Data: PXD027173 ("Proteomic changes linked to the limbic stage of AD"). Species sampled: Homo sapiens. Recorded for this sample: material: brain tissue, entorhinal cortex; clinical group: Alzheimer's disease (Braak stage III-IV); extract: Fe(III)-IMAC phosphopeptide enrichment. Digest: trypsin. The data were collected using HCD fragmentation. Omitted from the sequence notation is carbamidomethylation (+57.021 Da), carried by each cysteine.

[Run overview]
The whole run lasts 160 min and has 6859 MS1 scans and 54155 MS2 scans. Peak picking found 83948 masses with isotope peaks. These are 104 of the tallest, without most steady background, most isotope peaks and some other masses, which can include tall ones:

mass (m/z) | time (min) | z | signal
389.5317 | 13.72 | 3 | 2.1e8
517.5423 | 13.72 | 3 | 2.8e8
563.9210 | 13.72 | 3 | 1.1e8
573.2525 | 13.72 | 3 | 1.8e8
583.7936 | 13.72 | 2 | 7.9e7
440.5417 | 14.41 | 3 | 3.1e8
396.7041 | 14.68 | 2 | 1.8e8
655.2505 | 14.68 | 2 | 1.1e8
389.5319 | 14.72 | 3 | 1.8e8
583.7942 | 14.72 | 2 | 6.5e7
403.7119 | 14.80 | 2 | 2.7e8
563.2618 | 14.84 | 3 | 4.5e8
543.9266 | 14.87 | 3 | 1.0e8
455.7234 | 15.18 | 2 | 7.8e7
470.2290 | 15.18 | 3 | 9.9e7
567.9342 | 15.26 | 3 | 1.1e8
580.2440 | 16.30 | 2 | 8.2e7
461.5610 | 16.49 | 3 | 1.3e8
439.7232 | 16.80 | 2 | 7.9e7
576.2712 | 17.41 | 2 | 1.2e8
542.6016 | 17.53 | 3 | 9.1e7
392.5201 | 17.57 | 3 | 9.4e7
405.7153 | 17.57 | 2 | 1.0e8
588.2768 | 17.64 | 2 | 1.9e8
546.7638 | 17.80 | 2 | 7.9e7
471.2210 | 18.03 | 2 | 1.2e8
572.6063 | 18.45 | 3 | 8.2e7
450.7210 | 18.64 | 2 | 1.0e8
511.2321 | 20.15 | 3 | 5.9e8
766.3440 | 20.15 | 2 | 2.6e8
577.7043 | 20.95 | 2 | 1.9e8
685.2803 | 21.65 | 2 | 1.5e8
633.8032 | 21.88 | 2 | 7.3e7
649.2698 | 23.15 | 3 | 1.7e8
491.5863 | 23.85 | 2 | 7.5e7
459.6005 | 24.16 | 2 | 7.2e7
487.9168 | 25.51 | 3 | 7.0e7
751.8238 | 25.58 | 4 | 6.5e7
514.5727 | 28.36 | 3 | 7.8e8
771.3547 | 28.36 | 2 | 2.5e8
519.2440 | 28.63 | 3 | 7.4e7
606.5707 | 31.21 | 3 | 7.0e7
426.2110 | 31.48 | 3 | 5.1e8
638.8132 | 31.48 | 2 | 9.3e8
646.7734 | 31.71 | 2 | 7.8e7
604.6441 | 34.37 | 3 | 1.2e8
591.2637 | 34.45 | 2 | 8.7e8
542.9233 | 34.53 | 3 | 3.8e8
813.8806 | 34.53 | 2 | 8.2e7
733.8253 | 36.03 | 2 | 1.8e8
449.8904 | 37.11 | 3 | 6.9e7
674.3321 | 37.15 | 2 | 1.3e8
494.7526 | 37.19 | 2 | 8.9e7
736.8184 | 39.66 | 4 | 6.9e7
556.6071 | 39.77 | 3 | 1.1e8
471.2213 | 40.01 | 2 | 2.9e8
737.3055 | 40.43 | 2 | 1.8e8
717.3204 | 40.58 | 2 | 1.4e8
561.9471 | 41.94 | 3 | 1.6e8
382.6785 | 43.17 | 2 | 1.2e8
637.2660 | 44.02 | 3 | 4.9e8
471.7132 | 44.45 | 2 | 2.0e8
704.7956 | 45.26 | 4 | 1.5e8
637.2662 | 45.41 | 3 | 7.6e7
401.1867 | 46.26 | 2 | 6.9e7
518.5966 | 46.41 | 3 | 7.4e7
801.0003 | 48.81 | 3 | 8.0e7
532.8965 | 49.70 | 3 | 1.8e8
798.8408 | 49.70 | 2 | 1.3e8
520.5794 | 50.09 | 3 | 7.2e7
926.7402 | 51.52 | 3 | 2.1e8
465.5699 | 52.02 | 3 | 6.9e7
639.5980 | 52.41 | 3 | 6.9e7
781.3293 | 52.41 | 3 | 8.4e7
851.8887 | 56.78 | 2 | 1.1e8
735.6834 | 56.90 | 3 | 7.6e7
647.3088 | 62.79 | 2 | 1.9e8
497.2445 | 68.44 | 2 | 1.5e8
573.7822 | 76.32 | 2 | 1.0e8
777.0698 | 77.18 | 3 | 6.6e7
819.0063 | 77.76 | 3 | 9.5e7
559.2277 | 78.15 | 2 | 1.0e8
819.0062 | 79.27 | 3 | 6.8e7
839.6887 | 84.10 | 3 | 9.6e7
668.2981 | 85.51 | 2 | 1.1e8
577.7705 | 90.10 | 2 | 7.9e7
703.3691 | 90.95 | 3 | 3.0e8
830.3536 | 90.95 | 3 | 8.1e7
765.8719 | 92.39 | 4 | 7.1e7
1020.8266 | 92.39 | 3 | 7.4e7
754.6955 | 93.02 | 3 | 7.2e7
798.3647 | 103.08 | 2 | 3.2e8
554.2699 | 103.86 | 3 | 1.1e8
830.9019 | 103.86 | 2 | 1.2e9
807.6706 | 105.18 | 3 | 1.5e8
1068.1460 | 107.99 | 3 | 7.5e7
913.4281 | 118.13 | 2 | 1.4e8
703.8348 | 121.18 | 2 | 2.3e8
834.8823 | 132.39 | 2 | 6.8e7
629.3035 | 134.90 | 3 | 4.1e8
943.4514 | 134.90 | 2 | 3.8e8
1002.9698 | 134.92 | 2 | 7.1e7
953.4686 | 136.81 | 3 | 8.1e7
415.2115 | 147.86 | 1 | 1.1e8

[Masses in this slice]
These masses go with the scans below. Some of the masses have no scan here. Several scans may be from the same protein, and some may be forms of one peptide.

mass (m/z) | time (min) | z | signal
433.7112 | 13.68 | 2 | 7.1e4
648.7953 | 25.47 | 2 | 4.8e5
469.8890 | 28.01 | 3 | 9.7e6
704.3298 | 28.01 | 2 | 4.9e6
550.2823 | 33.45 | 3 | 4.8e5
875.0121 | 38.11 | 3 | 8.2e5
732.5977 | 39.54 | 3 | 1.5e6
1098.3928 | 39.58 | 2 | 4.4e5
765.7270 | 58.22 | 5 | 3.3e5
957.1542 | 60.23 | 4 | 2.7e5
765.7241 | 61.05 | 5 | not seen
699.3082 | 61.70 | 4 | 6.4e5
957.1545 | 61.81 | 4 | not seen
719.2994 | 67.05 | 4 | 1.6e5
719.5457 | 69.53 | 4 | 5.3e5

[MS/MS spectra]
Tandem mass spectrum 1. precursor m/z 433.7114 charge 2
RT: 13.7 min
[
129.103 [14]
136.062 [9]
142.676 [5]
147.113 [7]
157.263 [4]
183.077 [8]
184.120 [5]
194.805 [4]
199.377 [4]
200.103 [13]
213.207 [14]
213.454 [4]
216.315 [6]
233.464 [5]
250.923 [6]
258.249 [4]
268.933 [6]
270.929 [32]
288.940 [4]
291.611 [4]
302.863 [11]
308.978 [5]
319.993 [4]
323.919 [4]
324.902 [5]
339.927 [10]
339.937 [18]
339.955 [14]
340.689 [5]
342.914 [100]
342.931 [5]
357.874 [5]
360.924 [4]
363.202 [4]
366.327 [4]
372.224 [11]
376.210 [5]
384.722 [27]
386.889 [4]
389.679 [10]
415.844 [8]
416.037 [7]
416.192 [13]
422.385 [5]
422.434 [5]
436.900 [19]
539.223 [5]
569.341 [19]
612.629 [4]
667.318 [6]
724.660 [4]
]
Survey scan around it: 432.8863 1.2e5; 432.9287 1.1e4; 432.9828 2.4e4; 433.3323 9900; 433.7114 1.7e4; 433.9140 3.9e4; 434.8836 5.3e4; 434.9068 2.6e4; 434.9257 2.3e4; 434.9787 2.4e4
Best candidate: AQKS[Phospho]PQK
How sure: 0.98
Source protein: Band 4.1-like protein 1 (EPB41L1, Q9H4G0)
Interpreted peaks:
[
129.103 [14] = y(1)-H2O
136.062 [9] = none
142.676 [5] = none
147.113 [7] = y(1)
157.263 [4] = none
183.077 [8] = b(2)-NH3
184.120 [5] = none
194.805 [4] = none
199.377 [4] = none
200.103 [13] = b(2)
213.207 [14] = none
213.454 [4] = none
216.315 [6] = none
233.464 [5] = none
250.923 [6] = none
258.249 [4] = none
268.933 [6] = none
270.929 [32] = none
288.940 [4] = none
291.611 [4] = none
302.863 [11] = none
308.978 [5] = none
319.993 [4] = none
323.919 [4] = none
324.902 [5] = none
339.927 [10] = none
339.937 [18] = none
339.955 [14] = none
340.689 [5] = none
342.914 [100] = none
342.931 [5] = none
357.874 [5] = none
360.924 [4] = none
363.202 [4] = none
366.327 [4] = none
372.224 [11] = y(3)
376.210 [5] = none
384.722 [27] = precursor-H3PO4++
386.889 [4] = none
389.679 [10] = y(6)-NH3++
415.844 [8] = none
416.037 [7] = none
416.192 [13] = none
422.385 [5] = none
422.434 [5] = none
436.900 [19] = none
539.223 [5] = y(4)
569.341 [19] = y(5)-H3PO4
612.629 [4] = none
667.318 [6] = y(5)
724.660 [4] = none
]

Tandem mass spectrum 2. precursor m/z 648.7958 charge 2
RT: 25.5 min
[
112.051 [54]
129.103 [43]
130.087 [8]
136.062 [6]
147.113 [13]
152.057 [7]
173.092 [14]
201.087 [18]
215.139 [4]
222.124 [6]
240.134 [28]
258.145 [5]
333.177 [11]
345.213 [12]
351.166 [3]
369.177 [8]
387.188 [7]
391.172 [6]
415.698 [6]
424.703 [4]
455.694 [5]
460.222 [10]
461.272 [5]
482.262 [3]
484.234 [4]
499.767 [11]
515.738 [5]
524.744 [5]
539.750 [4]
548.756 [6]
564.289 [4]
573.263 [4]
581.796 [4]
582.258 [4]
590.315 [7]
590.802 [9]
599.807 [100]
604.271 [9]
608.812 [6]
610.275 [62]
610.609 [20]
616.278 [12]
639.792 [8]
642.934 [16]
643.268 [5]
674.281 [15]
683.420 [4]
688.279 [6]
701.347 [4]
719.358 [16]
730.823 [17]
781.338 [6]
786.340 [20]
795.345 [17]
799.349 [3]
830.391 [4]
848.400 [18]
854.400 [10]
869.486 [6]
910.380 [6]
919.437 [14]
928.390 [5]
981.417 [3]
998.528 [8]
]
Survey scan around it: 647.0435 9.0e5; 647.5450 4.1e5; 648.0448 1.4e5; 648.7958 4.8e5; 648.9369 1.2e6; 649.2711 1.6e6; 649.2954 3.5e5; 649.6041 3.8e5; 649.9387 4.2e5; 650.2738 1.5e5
Best candidate: AEEGEVRT[Phospho]PTK
How sure: 0.98
Source protein: Band 4.1-like protein 1 (EPB41L1, Q9H4G0)
Interpreted peaks:
[
112.051 [54] = none
129.103 [43] = y(1)-H2O
130.087 [8] = y(1)-NH3
136.062 [6] = none
147.113 [13] = y(1)
152.057 [7] = none
173.092 [14] = a(2)
201.087 [18] = b(2)
215.139 [4] = none
222.124 [6] = none
240.134 [28] = none
258.145 [5] = none
333.177 [11] = none
345.213 [12] = y(3)
351.166 [3] = none
369.177 [8] = none
387.188 [7] = none
391.172 [6] = none
415.698 [6] = none
424.703 [4] = none
455.694 [5] = none
460.222 [10] = none
461.272 [5] = none
482.262 [3] = none
484.234 [4] = y(8)++
499.767 [11] = y(9)-H3PO4++
515.738 [5] = none
524.744 [5] = none
539.750 [4] = y(9)-H2O++
548.756 [6] = y(9)++
564.289 [4] = y(10)-H3PO4++
573.263 [4] = none
581.796 [4] = none
582.258 [4] = none
590.315 [7] = none
590.802 [9] = none
599.807 [100] = precursor-H3PO4++
604.271 [9] = y(10)-H2O++
608.812 [6] = none
610.275 [62] = none
610.609 [20] = none
616.278 [12] = none
639.792 [8] = precursor-H2O++
642.934 [16] = none
643.268 [5] = none
674.281 [15] = none
683.420 [4] = y(6)-H3PO4
688.279 [6] = none
701.347 [4] = none
719.358 [16] = none
730.823 [17] = none
781.338 [6] = none
786.340 [20] = none
795.345 [17] = none
799.349 [3] = none
830.391 [4] = none
848.400 [18] = none
854.400 [10] = b(8)-H3PO4
869.486 [6] = y(8)-H3PO4
910.380 [6] = none
919.437 [14] = none
928.390 [5] = none
981.417 [3] = none
998.528 [8] = y(9)-H3PO4
]

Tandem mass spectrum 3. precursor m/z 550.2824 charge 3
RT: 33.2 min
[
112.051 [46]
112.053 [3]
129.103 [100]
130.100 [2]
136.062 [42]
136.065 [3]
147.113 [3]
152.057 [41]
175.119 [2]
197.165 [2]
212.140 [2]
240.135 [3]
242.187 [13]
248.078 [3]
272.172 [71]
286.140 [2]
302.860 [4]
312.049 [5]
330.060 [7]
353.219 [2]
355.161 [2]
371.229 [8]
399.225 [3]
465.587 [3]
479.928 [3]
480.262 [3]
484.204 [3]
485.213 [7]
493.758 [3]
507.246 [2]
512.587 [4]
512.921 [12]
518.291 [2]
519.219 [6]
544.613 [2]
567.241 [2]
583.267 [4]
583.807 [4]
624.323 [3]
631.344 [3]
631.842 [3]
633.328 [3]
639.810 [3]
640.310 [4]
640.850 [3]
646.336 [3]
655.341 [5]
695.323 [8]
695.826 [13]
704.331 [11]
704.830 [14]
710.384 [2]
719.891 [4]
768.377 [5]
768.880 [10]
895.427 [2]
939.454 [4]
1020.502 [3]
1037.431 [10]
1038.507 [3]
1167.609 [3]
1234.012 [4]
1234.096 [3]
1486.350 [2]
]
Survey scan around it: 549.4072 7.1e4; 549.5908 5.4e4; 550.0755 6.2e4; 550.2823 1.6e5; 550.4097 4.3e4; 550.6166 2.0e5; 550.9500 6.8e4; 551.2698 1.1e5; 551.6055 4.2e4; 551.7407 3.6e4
Best candidate: IKELKPEQETT[Phospho]PR
How sure: 0.85
Could also be: IKELKPEQET[Phospho]TPR (confidence 0.15)
Localization is not certain.
Source protein: Band 4.1-like protein 1 (EPB41L1, Q9H4G0)
Interpreted peaks, taking the likeliest candidate:
[
112.051 [46] = none
112.053 [3] = none
129.103 [100] = none
130.100 [2] = none
136.062 [42] = none
136.065 [3] = none
147.113 [3] = none
152.057 [41] = none
175.119 [2] = y(1)
197.165 [2] = none
212.140 [2] = none
240.135 [3] = none
242.187 [13] = b(2)
248.078 [3] = none
272.172 [71] = y(2)
286.140 [2] = none
302.860 [4] = none
312.049 [5] = none
330.060 [7] = none
353.219 [2] = b(3)-H2O
355.161 [2] = int. PEQ
371.229 [8] = b(3)
399.225 [3] = none
465.587 [3] = none
479.928 [3] = none
480.262 [3] = none
484.204 [3] = int. PEQE
485.213 [7] = none
493.758 [3] = none
507.246 [2] = none
512.587 [4] = y(12)+++
512.921 [12] = none
518.291 [2] = none
519.219 [6] = y(8)++
544.613 [2] = precursor-NH3+++
567.241 [2] = none
583.267 [4] = y(9)++
583.807 [4] = none
624.323 [3] = none
631.344 [3] = none
631.842 [3] = none
633.328 [3] = none
639.810 [3] = y(10)++
640.310 [4] = y(10)++ isotope
640.850 [3] = none
646.336 [3] = none
655.341 [5] = y(11)-H3PO4++
695.323 [8] = y(11)-H2O++
695.826 [13] = y(11)-H2O++ isotope
704.331 [11] = y(11)++
704.830 [14] = y(11)++ isotope
710.384 [2] = none
719.891 [4] = none
768.377 [5] = y(12)++
768.880 [10] = none
895.427 [2] = none
939.454 [4] = y(8)-H3PO4
1020.502 [3] = none
1037.431 [10] = y(8)
1038.507 [3] = none
1167.609 [3] = none
1234.012 [4] = none
1234.096 [3] = none
1486.350 [2] = none
]

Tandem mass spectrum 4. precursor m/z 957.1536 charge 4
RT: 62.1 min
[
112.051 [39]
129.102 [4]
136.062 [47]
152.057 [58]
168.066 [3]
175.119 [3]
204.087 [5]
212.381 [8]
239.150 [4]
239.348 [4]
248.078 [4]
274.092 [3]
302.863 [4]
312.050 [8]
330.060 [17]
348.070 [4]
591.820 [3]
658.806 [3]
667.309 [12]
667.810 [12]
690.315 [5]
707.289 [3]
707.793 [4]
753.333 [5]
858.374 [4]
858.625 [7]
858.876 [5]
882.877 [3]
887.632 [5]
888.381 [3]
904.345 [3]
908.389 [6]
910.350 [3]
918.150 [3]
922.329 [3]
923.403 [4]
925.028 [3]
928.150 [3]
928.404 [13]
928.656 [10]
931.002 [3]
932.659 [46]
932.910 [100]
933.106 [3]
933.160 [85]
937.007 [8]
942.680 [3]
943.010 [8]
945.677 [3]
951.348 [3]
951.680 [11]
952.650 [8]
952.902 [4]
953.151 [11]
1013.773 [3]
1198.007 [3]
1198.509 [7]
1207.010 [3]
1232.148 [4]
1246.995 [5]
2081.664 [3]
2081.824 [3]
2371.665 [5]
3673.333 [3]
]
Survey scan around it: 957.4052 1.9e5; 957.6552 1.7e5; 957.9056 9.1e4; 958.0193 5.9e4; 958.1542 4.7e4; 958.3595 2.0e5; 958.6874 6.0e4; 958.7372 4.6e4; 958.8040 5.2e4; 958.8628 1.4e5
Best candidate: S[Phospho]LDGAEFSRPASVSEN[Deamidated]HDAGPDGDKRDEDGESGGQR
How sure: 0.55
Source protein: Band 4.1-like protein 1 (EPB41L1, Q9H4G0), if the peptide is right
Interpreted peaks:
[
112.051 [39] = none
129.102 [4] = none
136.062 [47] = none
152.057 [58] = none
168.066 [3] = none
175.119 [3] = y(1)
204.087 [5] = none
212.381 [8] = none
239.150 [4] = none
239.348 [4] = none
248.078 [4] = none
274.092 [3] = none
302.863 [4] = none
312.050 [8] = none
330.060 [17] = none
348.070 [4] = none
591.820 [3] = none
658.806 [3] = none
667.309 [12] = y(12)++
667.810 [12] = y(12)++ isotope
690.315 [5] = y(7)
707.289 [3] = none
707.793 [4] = none
753.333 [5] = y(14)++
858.374 [4] = y(33)++++
858.625 [7] = y(33)++++ isotope
858.876 [5] = y(33)++++ 2nd isotope
882.877 [3] = none
887.632 [5] = none
888.381 [3] = none
904.345 [3] = none
908.389 [6] = none
910.350 [3] = none
918.150 [3] = none
922.329 [3] = none
923.403 [4] = y(18)++
925.028 [3] = none
928.150 [3] = none
928.404 [13] = y(27)+++
928.656 [10] = none
931.002 [3] = none
932.659 [46] = precursor-H3PO4++++
932.910 [100] = precursor-H3PO4++++ isotope
933.106 [3] = none
933.160 [85] = precursor-H3PO4++++ 2nd isotope
937.007 [8] = none
942.680 [3] = none
943.010 [8] = none
945.677 [3] = none
951.348 [3] = none
951.680 [11] = none
952.650 [8] = precursor-H2O++++
952.902 [4] = precursor-NH3++++
953.151 [11] = precursor-NH3++++ isotope
1013.773 [3] = none
1198.007 [3] = b(24)-H3PO4++
1198.509 [7] = b(24)-H3PO4++ isotope
1207.010 [3] = none
1232.148 [4] = none
1246.995 [5] = b(24)++
2081.664 [3] = none
2081.824 [3] = none
2371.665 [5] = none
3673.333 [3] = none
]

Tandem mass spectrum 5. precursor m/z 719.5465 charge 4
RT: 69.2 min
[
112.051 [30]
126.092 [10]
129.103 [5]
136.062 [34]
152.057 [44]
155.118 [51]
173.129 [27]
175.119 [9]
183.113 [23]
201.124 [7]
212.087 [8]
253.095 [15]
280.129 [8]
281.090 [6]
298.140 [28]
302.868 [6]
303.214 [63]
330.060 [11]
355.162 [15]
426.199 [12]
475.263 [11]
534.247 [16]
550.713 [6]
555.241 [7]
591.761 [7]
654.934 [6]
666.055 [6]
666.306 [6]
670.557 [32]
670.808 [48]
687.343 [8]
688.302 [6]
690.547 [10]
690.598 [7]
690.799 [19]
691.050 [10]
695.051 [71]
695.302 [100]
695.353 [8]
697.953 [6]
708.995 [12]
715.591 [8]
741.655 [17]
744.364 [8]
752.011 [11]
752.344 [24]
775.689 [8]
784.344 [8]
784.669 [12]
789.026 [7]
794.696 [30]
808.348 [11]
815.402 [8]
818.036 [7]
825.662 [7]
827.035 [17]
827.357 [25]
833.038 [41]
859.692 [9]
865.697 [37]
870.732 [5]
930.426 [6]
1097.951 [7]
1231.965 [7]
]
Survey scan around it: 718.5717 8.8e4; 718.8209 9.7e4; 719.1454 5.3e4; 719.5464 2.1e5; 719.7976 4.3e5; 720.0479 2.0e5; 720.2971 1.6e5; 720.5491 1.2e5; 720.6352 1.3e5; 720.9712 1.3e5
Best candidate: SLDGAEFS[Phospho]RPASVS[Phospho]EN[Deamidated]HDAGPDGDKR
How sure: 0.65
Could also be: S[Phospho]LDGAEFSRPASVS[Phospho]ENHDAGPDGDKR as its M+1 isotope (confidence 0.10); S[Phospho]LDGAEFSRPAS[Phospho]VSENHDAGPDGDKR as its M+1 isotope (confidence 0.10); S[Phospho]LDGAEFS[Phospho]RPASVSENHDAGPDGDKR as its M+1 isotope (confidence 0.05)
Source protein: Band 4.1-like protein 1 (EPB41L1, Q9H4G0)
Interpreted peaks, taking the likeliest candidate:
[
112.051 [30] = none
126.092 [10] = none
129.103 [5] = none
136.062 [34] = none
152.057 [44] = none
155.118 [51] = none
173.129 [27] = a(2)
175.119 [9] = y(1)
183.113 [23] = b(2)-H2O
201.124 [7] = b(2)
212.087 [8] = none
253.095 [15] = none
280.129 [8] = none
281.090 [6] = none
298.140 [28] = b(3)-H2O
302.868 [6] = none
303.214 [63] = y(2)
330.060 [11] = none
355.162 [15] = b(4)-H2O
426.199 [12] = b(5)-H2O
475.263 [11] = y(4)
534.247 [16] = y(10)++
550.713 [6] = none
555.241 [7] = b(6)-H2O
591.761 [7] = y(11)++
654.934 [6] = none
666.055 [6] = none
666.306 [6] = none
670.557 [32] = none
670.808 [48] = none
687.343 [8] = y(6)
688.302 [6] = none
690.547 [10] = none
690.598 [7] = none
690.799 [19] = b(13)-NH3++
691.050 [10] = none
695.051 [71] = precursor-H3PO4++++
695.302 [100] = precursor-H3PO4++++ isotope
695.353 [8] = none
697.953 [6] = none
708.995 [12] = none
715.591 [8] = none
741.655 [17] = none
744.364 [8] = y(7)
752.011 [11] = none
752.344 [24] = none
775.689 [8] = none
784.344 [8] = none
784.669 [12] = none
789.026 [7] = none
794.696 [30] = none
808.348 [11] = none
815.402 [8] = y(8)
818.036 [7] = none
825.662 [7] = none
827.035 [17] = none
827.357 [25] = none
833.038 [41] = none
859.692 [9] = none
865.697 [37] = none
870.732 [5] = none
930.426 [6] = y(9)
1097.951 [7] = none
1231.965 [7] = none
]

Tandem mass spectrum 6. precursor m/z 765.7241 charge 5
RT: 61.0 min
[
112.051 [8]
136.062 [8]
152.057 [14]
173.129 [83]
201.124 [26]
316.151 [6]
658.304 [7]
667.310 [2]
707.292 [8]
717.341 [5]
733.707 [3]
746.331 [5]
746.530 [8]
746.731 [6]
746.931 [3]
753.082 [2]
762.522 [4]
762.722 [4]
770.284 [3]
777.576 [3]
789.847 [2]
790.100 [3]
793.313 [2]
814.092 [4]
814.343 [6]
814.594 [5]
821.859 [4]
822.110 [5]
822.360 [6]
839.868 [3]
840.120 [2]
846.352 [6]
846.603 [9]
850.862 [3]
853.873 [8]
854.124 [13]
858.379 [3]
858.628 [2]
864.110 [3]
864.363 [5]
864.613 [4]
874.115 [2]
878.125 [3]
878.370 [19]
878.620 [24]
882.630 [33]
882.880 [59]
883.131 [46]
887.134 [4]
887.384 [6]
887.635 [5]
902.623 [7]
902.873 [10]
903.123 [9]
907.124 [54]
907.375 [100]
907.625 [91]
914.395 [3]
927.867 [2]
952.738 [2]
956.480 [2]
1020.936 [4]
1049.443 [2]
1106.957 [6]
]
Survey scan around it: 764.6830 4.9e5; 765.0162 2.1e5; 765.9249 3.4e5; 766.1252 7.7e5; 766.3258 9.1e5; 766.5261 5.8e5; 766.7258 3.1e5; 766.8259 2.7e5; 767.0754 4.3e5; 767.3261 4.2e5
Best candidate: SLDGAEFSRPASVSENHDAGPDGDKRDEDGES[Phospho]GGQR
How sure: 0.60
Source protein: Band 4.1-like protein 1 (EPB41L1, Q9H4G0), if the peptide is right
Interpreted peaks:
[
112.051 [8] = none
136.062 [8] = none
152.057 [14] = none
173.129 [83] = a(2)
201.124 [26] = b(2)
316.151 [6] = b(3)
658.304 [7] = y(12)-H3PO4++
667.310 [2] = none
707.292 [8] = y(12)++
717.341 [5] = none
733.707 [3] = none
746.331 [5] = none
746.530 [8] = none
746.731 [6] = none
746.931 [3] = none
753.082 [2] = none
762.522 [4] = none
762.722 [4] = none
770.284 [3] = y(7)
777.576 [3] = none
789.847 [2] = none
790.100 [3] = none
793.313 [2] = y(14)++
814.092 [4] = none
814.343 [6] = none
814.594 [5] = none
821.859 [4] = none
822.110 [5] = none
822.360 [6] = none
839.868 [3] = none
840.120 [2] = none
846.352 [6] = none
846.603 [9] = none
850.862 [3] = none
853.873 [8] = none
854.124 [13] = none
858.379 [3] = none
858.628 [2] = none
864.110 [3] = none
864.363 [5] = none
864.613 [4] = none
874.115 [2] = none
878.125 [3] = none
878.370 [19] = none
878.620 [24] = none
882.630 [33] = none
882.880 [59] = none
883.131 [46] = none
887.134 [4] = none
887.384 [6] = none
887.635 [5] = none
902.623 [7] = none
902.873 [10] = none
903.123 [9] = none
907.124 [54] = none
907.375 [100] = none
907.625 [91] = none
914.395 [3] = y(18)-H3PO4++
927.867 [2] = y(17)++
952.738 [2] = none
956.480 [2] = none
1020.936 [4] = none
1049.443 [2] = none
1106.957 [6] = none
]

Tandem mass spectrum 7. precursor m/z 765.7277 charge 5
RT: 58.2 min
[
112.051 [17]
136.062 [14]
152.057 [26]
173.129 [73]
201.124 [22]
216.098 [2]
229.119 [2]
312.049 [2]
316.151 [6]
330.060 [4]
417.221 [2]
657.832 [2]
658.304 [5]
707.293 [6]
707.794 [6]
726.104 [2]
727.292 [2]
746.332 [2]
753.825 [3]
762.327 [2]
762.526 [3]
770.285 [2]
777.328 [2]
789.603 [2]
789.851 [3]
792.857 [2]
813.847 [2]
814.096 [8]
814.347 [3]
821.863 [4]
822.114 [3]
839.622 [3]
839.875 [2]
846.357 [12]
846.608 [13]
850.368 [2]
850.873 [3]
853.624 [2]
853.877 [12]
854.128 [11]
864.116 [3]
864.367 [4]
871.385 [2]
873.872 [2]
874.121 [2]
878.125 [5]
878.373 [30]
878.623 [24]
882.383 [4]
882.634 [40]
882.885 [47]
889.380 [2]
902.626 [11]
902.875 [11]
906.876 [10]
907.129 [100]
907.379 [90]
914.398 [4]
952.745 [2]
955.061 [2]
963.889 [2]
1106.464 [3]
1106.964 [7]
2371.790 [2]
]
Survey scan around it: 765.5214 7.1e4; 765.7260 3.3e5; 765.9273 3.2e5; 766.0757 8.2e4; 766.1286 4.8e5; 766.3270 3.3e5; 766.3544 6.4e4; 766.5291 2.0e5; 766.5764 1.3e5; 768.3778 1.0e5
Best candidate: SLDGAEFSRPASVSENHDAGPDGDKRDEDGES[Phospho]GGQR
How sure: 0.60
Source protein: Band 4.1-like protein 1 (EPB41L1, Q9H4G0), if the peptide is right
Interpreted peaks:
[
112.051 [17] = none
136.062 [14] = none
152.057 [26] = none
173.129 [73] = a(2)
201.124 [22] = b(2)
216.098 [2] = none
229.119 [2] = none
312.049 [2] = none
316.151 [6] = b(3)
330.060 [4] = none
417.221 [2] = y(4)
657.832 [2] = none
658.304 [5] = y(12)-H3PO4++
707.293 [6] = y(12)++
707.794 [6] = y(12)++ isotope
726.104 [2] = none
727.292 [2] = none
746.332 [2] = none
753.825 [3] = none
762.327 [2] = precursor-NH3^5
762.526 [3] = precursor-NH3^5 isotope
770.285 [2] = y(7)
777.328 [2] = none
789.603 [2] = none
789.851 [3] = none
792.857 [2] = none
813.847 [2] = none
814.096 [8] = none
814.347 [3] = none
821.863 [4] = none
822.114 [3] = none
839.622 [3] = none
839.875 [2] = none
846.357 [12] = none
846.608 [13] = none
850.368 [2] = y(16)-H3PO4++
850.873 [3] = y(16)-H3PO4++ isotope
853.624 [2] = none
853.877 [12] = none
854.128 [11] = none
864.116 [3] = none
864.367 [4] = none
871.385 [2] = none
873.872 [2] = none
874.121 [2] = none
878.125 [5] = none
878.373 [30] = none
878.623 [24] = none
882.383 [4] = none
882.634 [40] = none
882.885 [47] = none
889.380 [2] = none
902.626 [11] = none
902.875 [11] = none
906.876 [10] = none
907.129 [100] = none
907.379 [90] = none
914.398 [4] = y(18)-H3PO4++
952.745 [2] = none
955.061 [2] = none
963.889 [2] = none
1106.464 [3] = none
1106.964 [7] = none
2371.790 [2] = none
]

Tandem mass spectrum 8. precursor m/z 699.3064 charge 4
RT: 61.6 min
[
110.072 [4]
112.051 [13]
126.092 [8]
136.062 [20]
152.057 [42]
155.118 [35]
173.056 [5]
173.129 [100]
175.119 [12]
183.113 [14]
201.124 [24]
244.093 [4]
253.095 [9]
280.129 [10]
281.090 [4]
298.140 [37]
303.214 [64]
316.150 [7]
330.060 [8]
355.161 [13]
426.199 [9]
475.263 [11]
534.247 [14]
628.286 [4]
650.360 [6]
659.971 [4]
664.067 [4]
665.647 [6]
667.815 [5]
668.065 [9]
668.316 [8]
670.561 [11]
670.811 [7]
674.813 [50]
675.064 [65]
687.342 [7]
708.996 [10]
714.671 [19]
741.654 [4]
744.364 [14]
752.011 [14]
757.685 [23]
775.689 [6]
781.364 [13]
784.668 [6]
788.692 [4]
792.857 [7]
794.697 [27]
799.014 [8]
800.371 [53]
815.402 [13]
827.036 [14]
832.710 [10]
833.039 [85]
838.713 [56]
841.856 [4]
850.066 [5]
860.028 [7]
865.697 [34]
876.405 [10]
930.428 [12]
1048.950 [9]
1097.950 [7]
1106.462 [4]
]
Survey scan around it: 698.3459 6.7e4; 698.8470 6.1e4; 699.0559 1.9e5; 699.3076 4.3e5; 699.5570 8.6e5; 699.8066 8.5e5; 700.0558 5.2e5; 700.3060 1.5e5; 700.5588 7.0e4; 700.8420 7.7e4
Best candidate: S[Phospho]LDGAEFSRPASVSENHDAGPDGDKR
How sure: 0.45
Could also be: SLDGAEFS[Phospho]RPASVSENHDAGPDGDKR (confidence 0.30); SLDGAEFSRPASVS[Phospho]ENHDAGPDGDKR (confidence 0.15); SLDGAEFSRPAS[Phospho]VSENHDAGPDGDKR (confidence 0.15)
Localization is not certain.
Source protein: Band 4.1-like protein 1 (EPB41L1, Q9H4G0)
Interpreted peaks, taking the likeliest candidate:
[
110.072 [4] = imm. H
112.051 [13] = none
126.092 [8] = none
136.062 [20] = none
152.057 [42] = none
155.118 [35] = none
173.056 [5] = int. DG
173.129 [100] = none
175.119 [12] = y(1)
183.113 [14] = b(2)-H3PO4
201.124 [24] = none
244.093 [4] = int. EN
253.095 [9] = a(2)
280.129 [10] = none
281.090 [4] = b(2)
298.140 [37] = b(3)-H3PO4
303.214 [64] = y(2)
316.150 [7] = int. VSE
330.060 [8] = none
355.161 [13] = b(4)-H3PO4
426.199 [9] = b(5)-H3PO4
475.263 [11] = y(4)
534.247 [14] = y(10)++
628.286 [4] = none
650.360 [6] = none
659.971 [4] = none
664.067 [4] = none
665.647 [6] = y(19)+++
667.815 [5] = none
668.065 [9] = none
668.316 [8] = none
670.561 [11] = none
670.811 [7] = none
674.813 [50] = precursor-H3PO4++++
675.064 [65] = precursor-H3PO4++++ isotope
687.342 [7] = y(6)
708.996 [10] = none
714.671 [19] = y(20)+++
741.654 [4] = none
744.364 [14] = y(7)
752.011 [14] = none
757.685 [23] = y(21)+++
775.689 [6] = none
781.364 [13] = y(22)+++
784.668 [6] = none
788.692 [4] = none
792.857 [7] = none
794.697 [27] = none
799.014 [8] = none
800.371 [53] = y(23)+++
815.402 [13] = y(8)
827.036 [14] = none
832.710 [10] = none
833.039 [85] = none
838.713 [56] = y(24)+++
841.856 [4] = none
850.066 [5] = none
860.028 [7] = none
865.697 [34] = none
876.405 [10] = y(17)++
930.428 [12] = y(9)
1048.950 [9] = none
1097.950 [7] = none
1106.462 [4] = none
]

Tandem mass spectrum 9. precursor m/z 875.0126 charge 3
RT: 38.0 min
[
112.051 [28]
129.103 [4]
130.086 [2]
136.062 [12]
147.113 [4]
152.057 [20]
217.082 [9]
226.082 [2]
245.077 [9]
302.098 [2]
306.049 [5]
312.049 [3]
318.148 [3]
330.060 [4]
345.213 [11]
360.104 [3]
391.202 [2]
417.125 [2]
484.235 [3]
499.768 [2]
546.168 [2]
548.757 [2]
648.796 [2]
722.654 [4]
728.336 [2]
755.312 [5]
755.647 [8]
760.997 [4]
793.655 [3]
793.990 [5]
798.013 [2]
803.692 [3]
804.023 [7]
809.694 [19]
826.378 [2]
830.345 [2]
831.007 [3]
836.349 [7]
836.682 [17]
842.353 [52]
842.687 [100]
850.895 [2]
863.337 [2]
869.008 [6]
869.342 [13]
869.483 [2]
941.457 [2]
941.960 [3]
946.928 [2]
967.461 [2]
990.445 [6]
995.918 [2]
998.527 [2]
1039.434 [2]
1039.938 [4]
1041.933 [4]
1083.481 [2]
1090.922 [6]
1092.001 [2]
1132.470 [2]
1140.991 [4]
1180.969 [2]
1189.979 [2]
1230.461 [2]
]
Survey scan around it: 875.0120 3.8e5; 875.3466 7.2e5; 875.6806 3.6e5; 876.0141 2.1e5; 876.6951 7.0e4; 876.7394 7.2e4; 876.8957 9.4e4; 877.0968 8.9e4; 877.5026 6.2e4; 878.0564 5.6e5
Compared with scan 2, the neutral mass is about 1326.44 Da heavier. The peaks in common include that scan's y(1), y(3), y(8)++ and y(9)++.
Best candidate: DEDGESGGQRS[Phospho]EAEEGEVRT[Phospho]PTK
How sure: 0.95
Source protein: Band 4.1-like protein 1 (EPB41L1, Q9H4G0)
Interpreted peaks:
[
112.051 [28] = none
129.103 [4] = y(1)-H2O
130.086 [2] = y(1)-NH3
136.062 [12] = none
147.113 [4] = y(1)
152.057 [20] = none
217.082 [9] = a(2)
226.082 [2] = none
245.077 [9] = b(2)
302.098 [2] = int. EDG
306.049 [5] = none
312.049 [3] = none
318.148 [3] = none
330.060 [4] = none
345.213 [11] = y(3)
360.104 [3] = b(3)
391.202 [2] = y(6)++
417.125 [2] = b(4)
484.235 [3] = y(8)++
499.768 [2] = y(9)-H3PO4++
546.168 [2] = b(5)
548.757 [2] = y(9)++
648.796 [2] = y(11)++
722.654 [4] = none
728.336 [2] = none
755.312 [5] = y(20)+++
755.647 [8] = y(20)+++ isotope
760.997 [4] = none
793.655 [3] = y(21)+++
793.990 [5] = y(21)+++ isotope
798.013 [2] = none
803.692 [3] = none
804.023 [7] = none
809.694 [19] = none
826.378 [2] = none
830.345 [2] = none
831.007 [3] = none
836.349 [7] = none
836.682 [17] = none
842.353 [52] = precursor-H3PO4+++
842.687 [100] = precursor-H3PO4+++ isotope
850.895 [2] = none
863.337 [2] = none
869.008 [6] = precursor-H2O+++
869.342 [13] = precursor-NH3+++
869.483 [2] = y(8)-H3PO4
941.457 [2] = none
941.960 [3] = none
946.928 [2] = y(17)-H3PO4++
967.461 [2] = y(8)
990.445 [6] = y(18)-H3PO4++
995.918 [2] = y(17)++
998.527 [2] = y(9)-H3PO4
1039.434 [2] = y(18)++
1039.938 [4] = y(18)++ isotope
1041.933 [4] = none
1083.481 [2] = y(20)-H3PO4++
1090.922 [6] = b(20)-H3PO4++
1092.001 [2] = none
1132.470 [2] = y(20)++
1140.991 [4] = y(21)-H3PO4++
1180.969 [2] = y(21)-H2O++
1189.979 [2] = y(21)++
1230.461 [2] = none
]

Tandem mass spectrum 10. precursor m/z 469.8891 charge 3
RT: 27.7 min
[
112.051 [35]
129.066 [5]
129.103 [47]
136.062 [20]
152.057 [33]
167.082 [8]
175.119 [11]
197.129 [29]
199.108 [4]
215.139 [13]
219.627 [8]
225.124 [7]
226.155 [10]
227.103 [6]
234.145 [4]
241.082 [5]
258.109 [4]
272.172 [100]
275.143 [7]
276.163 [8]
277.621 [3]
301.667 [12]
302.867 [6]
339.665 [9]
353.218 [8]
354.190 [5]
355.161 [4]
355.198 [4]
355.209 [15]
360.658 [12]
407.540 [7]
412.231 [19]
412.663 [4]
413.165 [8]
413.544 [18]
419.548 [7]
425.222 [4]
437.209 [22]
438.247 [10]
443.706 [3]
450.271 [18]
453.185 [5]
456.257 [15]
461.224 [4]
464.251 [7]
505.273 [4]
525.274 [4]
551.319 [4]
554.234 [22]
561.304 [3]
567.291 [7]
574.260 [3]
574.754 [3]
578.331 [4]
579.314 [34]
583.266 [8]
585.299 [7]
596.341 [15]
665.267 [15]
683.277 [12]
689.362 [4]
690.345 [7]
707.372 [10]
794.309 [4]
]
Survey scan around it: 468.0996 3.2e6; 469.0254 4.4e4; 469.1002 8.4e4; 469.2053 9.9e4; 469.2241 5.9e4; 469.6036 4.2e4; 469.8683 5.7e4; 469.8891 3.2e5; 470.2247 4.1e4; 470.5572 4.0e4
Relative to scan 3, the neutral mass is about 241.18 Da lighter. Recurring here: scan 3's y(1), y(2) and y(9)++.
Best candidate: ELKPEQETT[Phospho]PR
How sure: 0.99
Source protein: Band 4.1-like protein 1 (EPB41L1, Q9H4G0)
Interpreted peaks:
[
112.051 [35] = none
129.066 [5] = none
129.103 [47] = none
136.062 [20] = none
152.057 [33] = none
167.082 [8] = none
175.119 [11] = y(1)
197.129 [29] = none
199.108 [4] = int. PE-CO
215.139 [13] = a(2)
219.627 [8] = none
225.124 [7] = b(2)-H2O
226.155 [10] = int. KP
227.103 [6] = int. PE
234.145 [4] = none
241.082 [5] = none
258.109 [4] = int. EQ
272.172 [100] = y(2)
275.143 [7] = none
276.163 [8] = none
277.621 [3] = y(4)++
301.667 [12] = none
302.867 [6] = none
339.665 [9] = none
353.218 [8] = b(3)-H2O
354.190 [5] = b(6)-H2O++
355.161 [4] = int. PEQ
355.198 [4] = int. KPE
355.209 [15] = y(3)-H3PO4
360.658 [12] = none
407.540 [7] = none
412.231 [19] = none
412.663 [4] = none
413.165 [8] = none
413.544 [18] = none
419.548 [7] = none
425.222 [4] = none
437.209 [22] = none
438.247 [10] = none
443.706 [3] = none
450.271 [18] = b(4)-H2O
453.185 [5] = y(3)
456.257 [15] = y(4)-H3PO4
461.224 [4] = none
464.251 [7] = none
505.273 [4] = none
525.274 [4] = none
551.319 [4] = none
554.234 [22] = y(4)
561.304 [3] = none
567.291 [7] = none
574.260 [3] = y(9)-H2O++
574.754 [3] = y(9)-NH3++
578.331 [4] = none
579.314 [34] = b(5)-H2O
583.266 [8] = y(9)++
585.299 [7] = y(5)-H3PO4
596.341 [15] = none
665.267 [15] = y(5)-H2O
683.277 [12] = y(5)
689.362 [4] = none
690.345 [7] = none
707.372 [10] = b(6)-H2O
794.309 [4] = y(6)-NH3
]

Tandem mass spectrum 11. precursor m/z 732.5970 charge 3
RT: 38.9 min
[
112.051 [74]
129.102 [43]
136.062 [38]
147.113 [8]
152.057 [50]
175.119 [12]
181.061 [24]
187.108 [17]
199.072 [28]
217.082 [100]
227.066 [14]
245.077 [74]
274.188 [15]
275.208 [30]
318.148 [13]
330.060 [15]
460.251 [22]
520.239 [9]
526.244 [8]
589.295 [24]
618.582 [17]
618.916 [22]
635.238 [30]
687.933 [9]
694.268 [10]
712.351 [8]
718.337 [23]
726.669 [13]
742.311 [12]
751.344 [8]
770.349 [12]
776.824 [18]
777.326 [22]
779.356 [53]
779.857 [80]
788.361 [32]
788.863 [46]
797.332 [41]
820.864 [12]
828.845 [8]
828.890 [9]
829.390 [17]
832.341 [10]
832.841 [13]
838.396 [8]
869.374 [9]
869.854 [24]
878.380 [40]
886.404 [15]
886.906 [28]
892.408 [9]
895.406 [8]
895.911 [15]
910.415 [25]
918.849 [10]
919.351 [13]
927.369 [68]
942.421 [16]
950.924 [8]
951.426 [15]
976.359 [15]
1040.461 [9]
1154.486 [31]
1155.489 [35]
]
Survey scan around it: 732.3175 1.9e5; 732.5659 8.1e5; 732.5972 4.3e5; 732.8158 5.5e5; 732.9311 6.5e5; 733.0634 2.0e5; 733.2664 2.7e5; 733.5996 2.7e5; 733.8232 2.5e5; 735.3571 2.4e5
Compared with scan 9, the neutral mass is about 427.25 Da lighter. Shared peaks include scan 9's b(2). Shifted by that mass, divided by the ion's charge: that scan's y(20)++ to 918.85 (y(16)++ here), y(21)++ to 976.36 (y(17)++ here).
Best candidate: DEDGES[Phospho]GGQRS[Phospho]EAEEGEVR
How sure: 0.99
Source protein: Band 4.1-like protein 1 (EPB41L1, Q9H4G0)
Interpreted peaks:
[
112.051 [74] = none
129.102 [43] = none
136.062 [38] = none
147.113 [8] = none
152.057 [50] = none
175.119 [12] = y(1)
181.061 [24] = none
187.108 [17] = none
199.072 [28] = none
217.082 [100] = a(2)
227.066 [14] = b(2)-H2O
245.077 [74] = b(2)
274.188 [15] = y(2)
275.208 [30] = none
318.148 [13] = none
330.060 [15] = none
460.251 [22] = y(4)
520.239 [9] = none
526.244 [8] = none
589.295 [24] = y(5)
618.582 [17] = none
618.916 [22] = none
635.238 [30] = none
687.933 [9] = none
694.268 [10] = none
712.351 [8] = none
718.337 [23] = y(6)
726.669 [13] = none
742.311 [12] = y(13)++
751.344 [8] = none
770.349 [12] = none
776.824 [18] = y(14)-H3PO4++
777.326 [22] = y(14)-H3PO4++ isotope
779.356 [53] = none
779.857 [80] = none
788.361 [32] = none
788.863 [46] = none
797.332 [41] = none
820.864 [12] = none
828.845 [8] = none
828.890 [9] = none
829.390 [17] = none
832.341 [10] = none
832.841 [13] = none
838.396 [8] = none
869.374 [9] = none
869.854 [24] = y(16)-H3PO4++
878.380 [40] = none
886.404 [15] = none
886.906 [28] = none
892.408 [9] = none
895.406 [8] = none
895.911 [15] = none
910.415 [25] = none
918.849 [10] = y(16)++
919.351 [13] = y(16)++ isotope
927.369 [68] = y(17)-H3PO4++
942.421 [16] = none
950.924 [8] = none
951.426 [15] = none
976.359 [15] = y(17)++
1040.461 [9] = none
1154.486 [31] = none
1155.489 [35] = none
]

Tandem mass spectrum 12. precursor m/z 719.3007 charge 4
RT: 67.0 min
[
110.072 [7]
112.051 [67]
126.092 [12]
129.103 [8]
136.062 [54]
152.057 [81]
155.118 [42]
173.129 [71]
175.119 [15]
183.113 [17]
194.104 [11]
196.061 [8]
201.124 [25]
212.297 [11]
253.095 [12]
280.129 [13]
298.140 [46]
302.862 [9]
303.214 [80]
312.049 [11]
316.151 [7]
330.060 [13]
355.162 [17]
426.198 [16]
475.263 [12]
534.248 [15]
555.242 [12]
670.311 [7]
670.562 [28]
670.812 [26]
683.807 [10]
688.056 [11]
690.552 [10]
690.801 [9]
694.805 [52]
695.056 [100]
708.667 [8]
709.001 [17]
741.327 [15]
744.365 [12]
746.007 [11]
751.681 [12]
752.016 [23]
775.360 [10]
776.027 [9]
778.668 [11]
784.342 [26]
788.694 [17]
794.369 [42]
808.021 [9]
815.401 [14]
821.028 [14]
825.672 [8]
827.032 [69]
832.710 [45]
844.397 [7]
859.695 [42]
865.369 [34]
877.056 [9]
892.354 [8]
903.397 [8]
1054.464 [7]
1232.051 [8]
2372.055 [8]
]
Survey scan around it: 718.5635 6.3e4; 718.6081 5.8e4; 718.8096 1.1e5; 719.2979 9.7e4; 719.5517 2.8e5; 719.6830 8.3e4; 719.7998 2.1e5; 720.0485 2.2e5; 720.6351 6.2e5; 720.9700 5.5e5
Best candidate: SLDGAEFSRPAS[Phospho]VS[Phospho]ENHDAGPDGDKR
How sure: 0.25
Could also be: SLDGAEFS[Phospho]RPASVS[Phospho]ENHDAGPDGDKR (confidence 0.20); SLDGAEFS[Phospho]RPAS[Phospho]VSENHDAGPDGDKR (confidence 0.15); S[Phospho]LDGAEFSRPASVS[Phospho]ENHDAGPDGDKR (confidence 0.10)
Localization is not certain.
Source protein: Band 4.1-like protein 1 (EPB41L1, Q9H4G0), if the peptide is right
Interpreted peaks, taking the likeliest candidate:
[
110.072 [7] = imm. H
112.051 [67] = none
126.092 [12] = none
129.103 [8] = none
136.062 [54] = none
152.057 [81] = none
155.118 [42] = none
173.129 [71] = a(2)
175.119 [15] = y(1)
183.113 [17] = b(2)-H2O
194.104 [11] = none
196.061 [8] = none
201.124 [25] = b(2)
212.297 [11] = none
253.095 [12] = none
280.129 [13] = none
298.140 [46] = b(3)-H2O
302.862 [9] = none
303.214 [80] = y(2)
312.049 [11] = none
316.151 [7] = b(3)
330.060 [13] = none
355.162 [17] = b(4)-H2O
426.198 [16] = b(5)-H2O
475.263 [12] = y(4)
534.248 [15] = y(10)++
555.242 [12] = b(6)-H2O
670.311 [7] = y(6)-NH3
670.562 [28] = none
670.812 [26] = none
683.807 [10] = none
688.056 [11] = none
690.552 [10] = none
690.801 [9] = b(13)-NH3++
694.805 [52] = precursor-H3PO4++++
695.056 [100] = precursor-H3PO4++++ isotope
708.667 [8] = none
709.001 [17] = none
741.327 [15] = none
744.365 [12] = y(7)
746.007 [11] = none
751.681 [12] = none
752.016 [23] = none
775.360 [10] = none
776.027 [9] = none
778.668 [11] = none
784.342 [26] = none
788.694 [17] = none
794.369 [42] = none
808.021 [9] = none
815.401 [14] = y(8)
821.028 [14] = none
825.672 [8] = none
827.032 [69] = none
832.710 [45] = none
844.397 [7] = none
859.695 [42] = none
865.369 [34] = none
877.056 [9] = none
892.354 [8] = none
903.397 [8] = none
1054.464 [7] = none
1232.051 [8] = none
2372.055 [8] = none
]

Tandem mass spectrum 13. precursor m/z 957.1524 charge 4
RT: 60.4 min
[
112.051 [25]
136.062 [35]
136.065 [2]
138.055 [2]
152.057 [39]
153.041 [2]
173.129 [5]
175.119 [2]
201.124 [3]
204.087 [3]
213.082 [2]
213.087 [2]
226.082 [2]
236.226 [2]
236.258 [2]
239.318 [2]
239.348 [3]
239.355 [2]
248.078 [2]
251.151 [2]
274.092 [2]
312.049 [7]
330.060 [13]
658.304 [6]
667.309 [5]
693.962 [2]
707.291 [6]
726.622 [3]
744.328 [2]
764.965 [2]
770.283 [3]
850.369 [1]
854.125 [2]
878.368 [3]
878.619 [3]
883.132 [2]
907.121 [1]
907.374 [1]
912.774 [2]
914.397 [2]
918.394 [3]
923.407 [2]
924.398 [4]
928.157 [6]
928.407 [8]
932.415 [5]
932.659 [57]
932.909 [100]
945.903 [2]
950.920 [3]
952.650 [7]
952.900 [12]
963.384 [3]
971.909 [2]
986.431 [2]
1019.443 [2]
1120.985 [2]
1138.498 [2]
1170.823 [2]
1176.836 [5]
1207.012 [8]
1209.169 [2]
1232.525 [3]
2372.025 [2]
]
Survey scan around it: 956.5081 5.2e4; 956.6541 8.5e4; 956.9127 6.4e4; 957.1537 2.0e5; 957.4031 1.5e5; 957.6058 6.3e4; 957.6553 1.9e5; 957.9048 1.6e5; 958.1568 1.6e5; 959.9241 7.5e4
Best candidate: SLDGAEFSRPASVSENHDAGPDGDKRDEDGES[Phospho]GGQR as its M+1 isotope
How sure: 0.35
Source protein: Band 4.1-like protein 1 (EPB41L1, Q9H4G0), if the peptide is right
Interpreted peaks:
[
112.051 [25] = none
136.062 [35] = none
136.065 [2] = none
138.055 [2] = none
152.057 [39] = none
153.041 [2] = none
173.129 [5] = a(2)
175.119 [2] = y(1)
201.124 [3] = b(2)
204.087 [3] = none
213.082 [2] = none
213.087 [2] = none
226.082 [2] = none
236.226 [2] = none
236.258 [2] = none
239.318 [2] = none
239.348 [3] = none
239.355 [2] = none
248.078 [2] = none
251.151 [2] = none
274.092 [2] = none
312.049 [7] = none
330.060 [13] = none
658.304 [6] = y(12)-H3PO4++
667.309 [5] = none
693.962 [2] = none
707.291 [6] = y(12)++
726.622 [3] = y(20)+++
744.328 [2] = y(14)-H3PO4++
764.965 [2] = none
770.283 [3] = y(7)
850.369 [1] = y(16)-H3PO4++
854.125 [2] = none
878.368 [3] = none
878.619 [3] = none
883.132 [2] = none
907.121 [1] = none
907.374 [1] = none
912.774 [2] = none
914.397 [2] = y(18)-H3PO4++
918.394 [3] = none
923.407 [2] = none
924.398 [4] = none
928.157 [6] = none
928.407 [8] = none
932.415 [5] = precursor-H3PO4++++
932.659 [57] = precursor-H3PO4++++ isotope
932.909 [100] = precursor-H3PO4++++ 2nd isotope
945.903 [2] = none
950.920 [3] = none
952.650 [7] = precursor-NH3++++
952.900 [12] = precursor-NH3++++ isotope
963.384 [3] = y(18)++
971.909 [2] = y(19)-H3PO4++
986.431 [2] = none
1019.443 [2] = none
1120.985 [2] = none
1138.498 [2] = none
1170.823 [2] = none
1176.836 [5] = none
1207.012 [8] = none
1209.169 [2] = none
1232.525 [3] = none
2372.025 [2] = none
]

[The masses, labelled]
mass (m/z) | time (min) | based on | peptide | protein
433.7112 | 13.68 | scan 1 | AQKS[Phospho]PQK | EPB41L1
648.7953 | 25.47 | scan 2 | AEEGEVRT[Phospho]PTK | EPB41L1
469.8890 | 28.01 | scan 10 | ELKPEQETT[Phospho]PR | EPB41L1
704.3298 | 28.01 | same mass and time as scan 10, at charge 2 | ELKPEQETT[Phospho]PR | EPB41L1
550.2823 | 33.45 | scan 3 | IKELKPEQETT[Phospho]PR (site uncertain) | EPB41L1
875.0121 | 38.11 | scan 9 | DEDGESGGQRS[Phospho]EAEEGEVRT[Phospho]PTK | EPB41L1
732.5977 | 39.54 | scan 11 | DEDGES[Phospho]GGQRS[Phospho]EAEEGEVR | EPB41L1
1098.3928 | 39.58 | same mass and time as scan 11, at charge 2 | DEDGES[Phospho]GGQRS[Phospho]EAEEGEVR | EPB41L1
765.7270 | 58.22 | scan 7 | SLDGAEFSRPASVSENHDAGPDGDKRDEDGES[Phospho]GGQR (uncertain) | EPB41L1, if the peptide is right
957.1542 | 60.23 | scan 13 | SLDGAEFSRPASVSENHDAGPDGDKRDEDGES[Phospho]GGQR as its M+1 isotope (only a guess) | EPB41L1, if the peptide is right
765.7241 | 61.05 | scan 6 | SLDGAEFSRPASVSENHDAGPDGDKRDEDGES[Phospho]GGQR (uncertain) | EPB41L1, if the peptide is right
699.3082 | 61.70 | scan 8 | S[Phospho]LDGAEFSRPASVSENHDAGPDGDKR (site uncertain) | EPB41L1
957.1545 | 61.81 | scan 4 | S[Phospho]LDGAEFSRPASVSEN[Deamidated]HDAGPDGDKRDEDGESGGQR (uncertain) | EPB41L1, if the peptide is right
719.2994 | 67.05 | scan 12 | SLDGAEFSRPAS[Phospho]VS[Phospho]ENHDAGPDGDKR (only a guess) | EPB41L1, if the peptide is right
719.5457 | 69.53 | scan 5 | SLDGAEFS[Phospho]RPASVS[Phospho]EN[Deamidated]HDAGPDGDKR (modification uncertain) | EPB41L1

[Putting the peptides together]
- Scans 1, 2, 3, 5, 8, 9, 10 and 11: 7 peptides of Band 4.1-like protein 1 (EPB41L1, Q9H4G0). These scans cover residues 83-89 and 430-491 of its 881 residues. Scans 4, 6, 7, 12 and 13 may belong here too.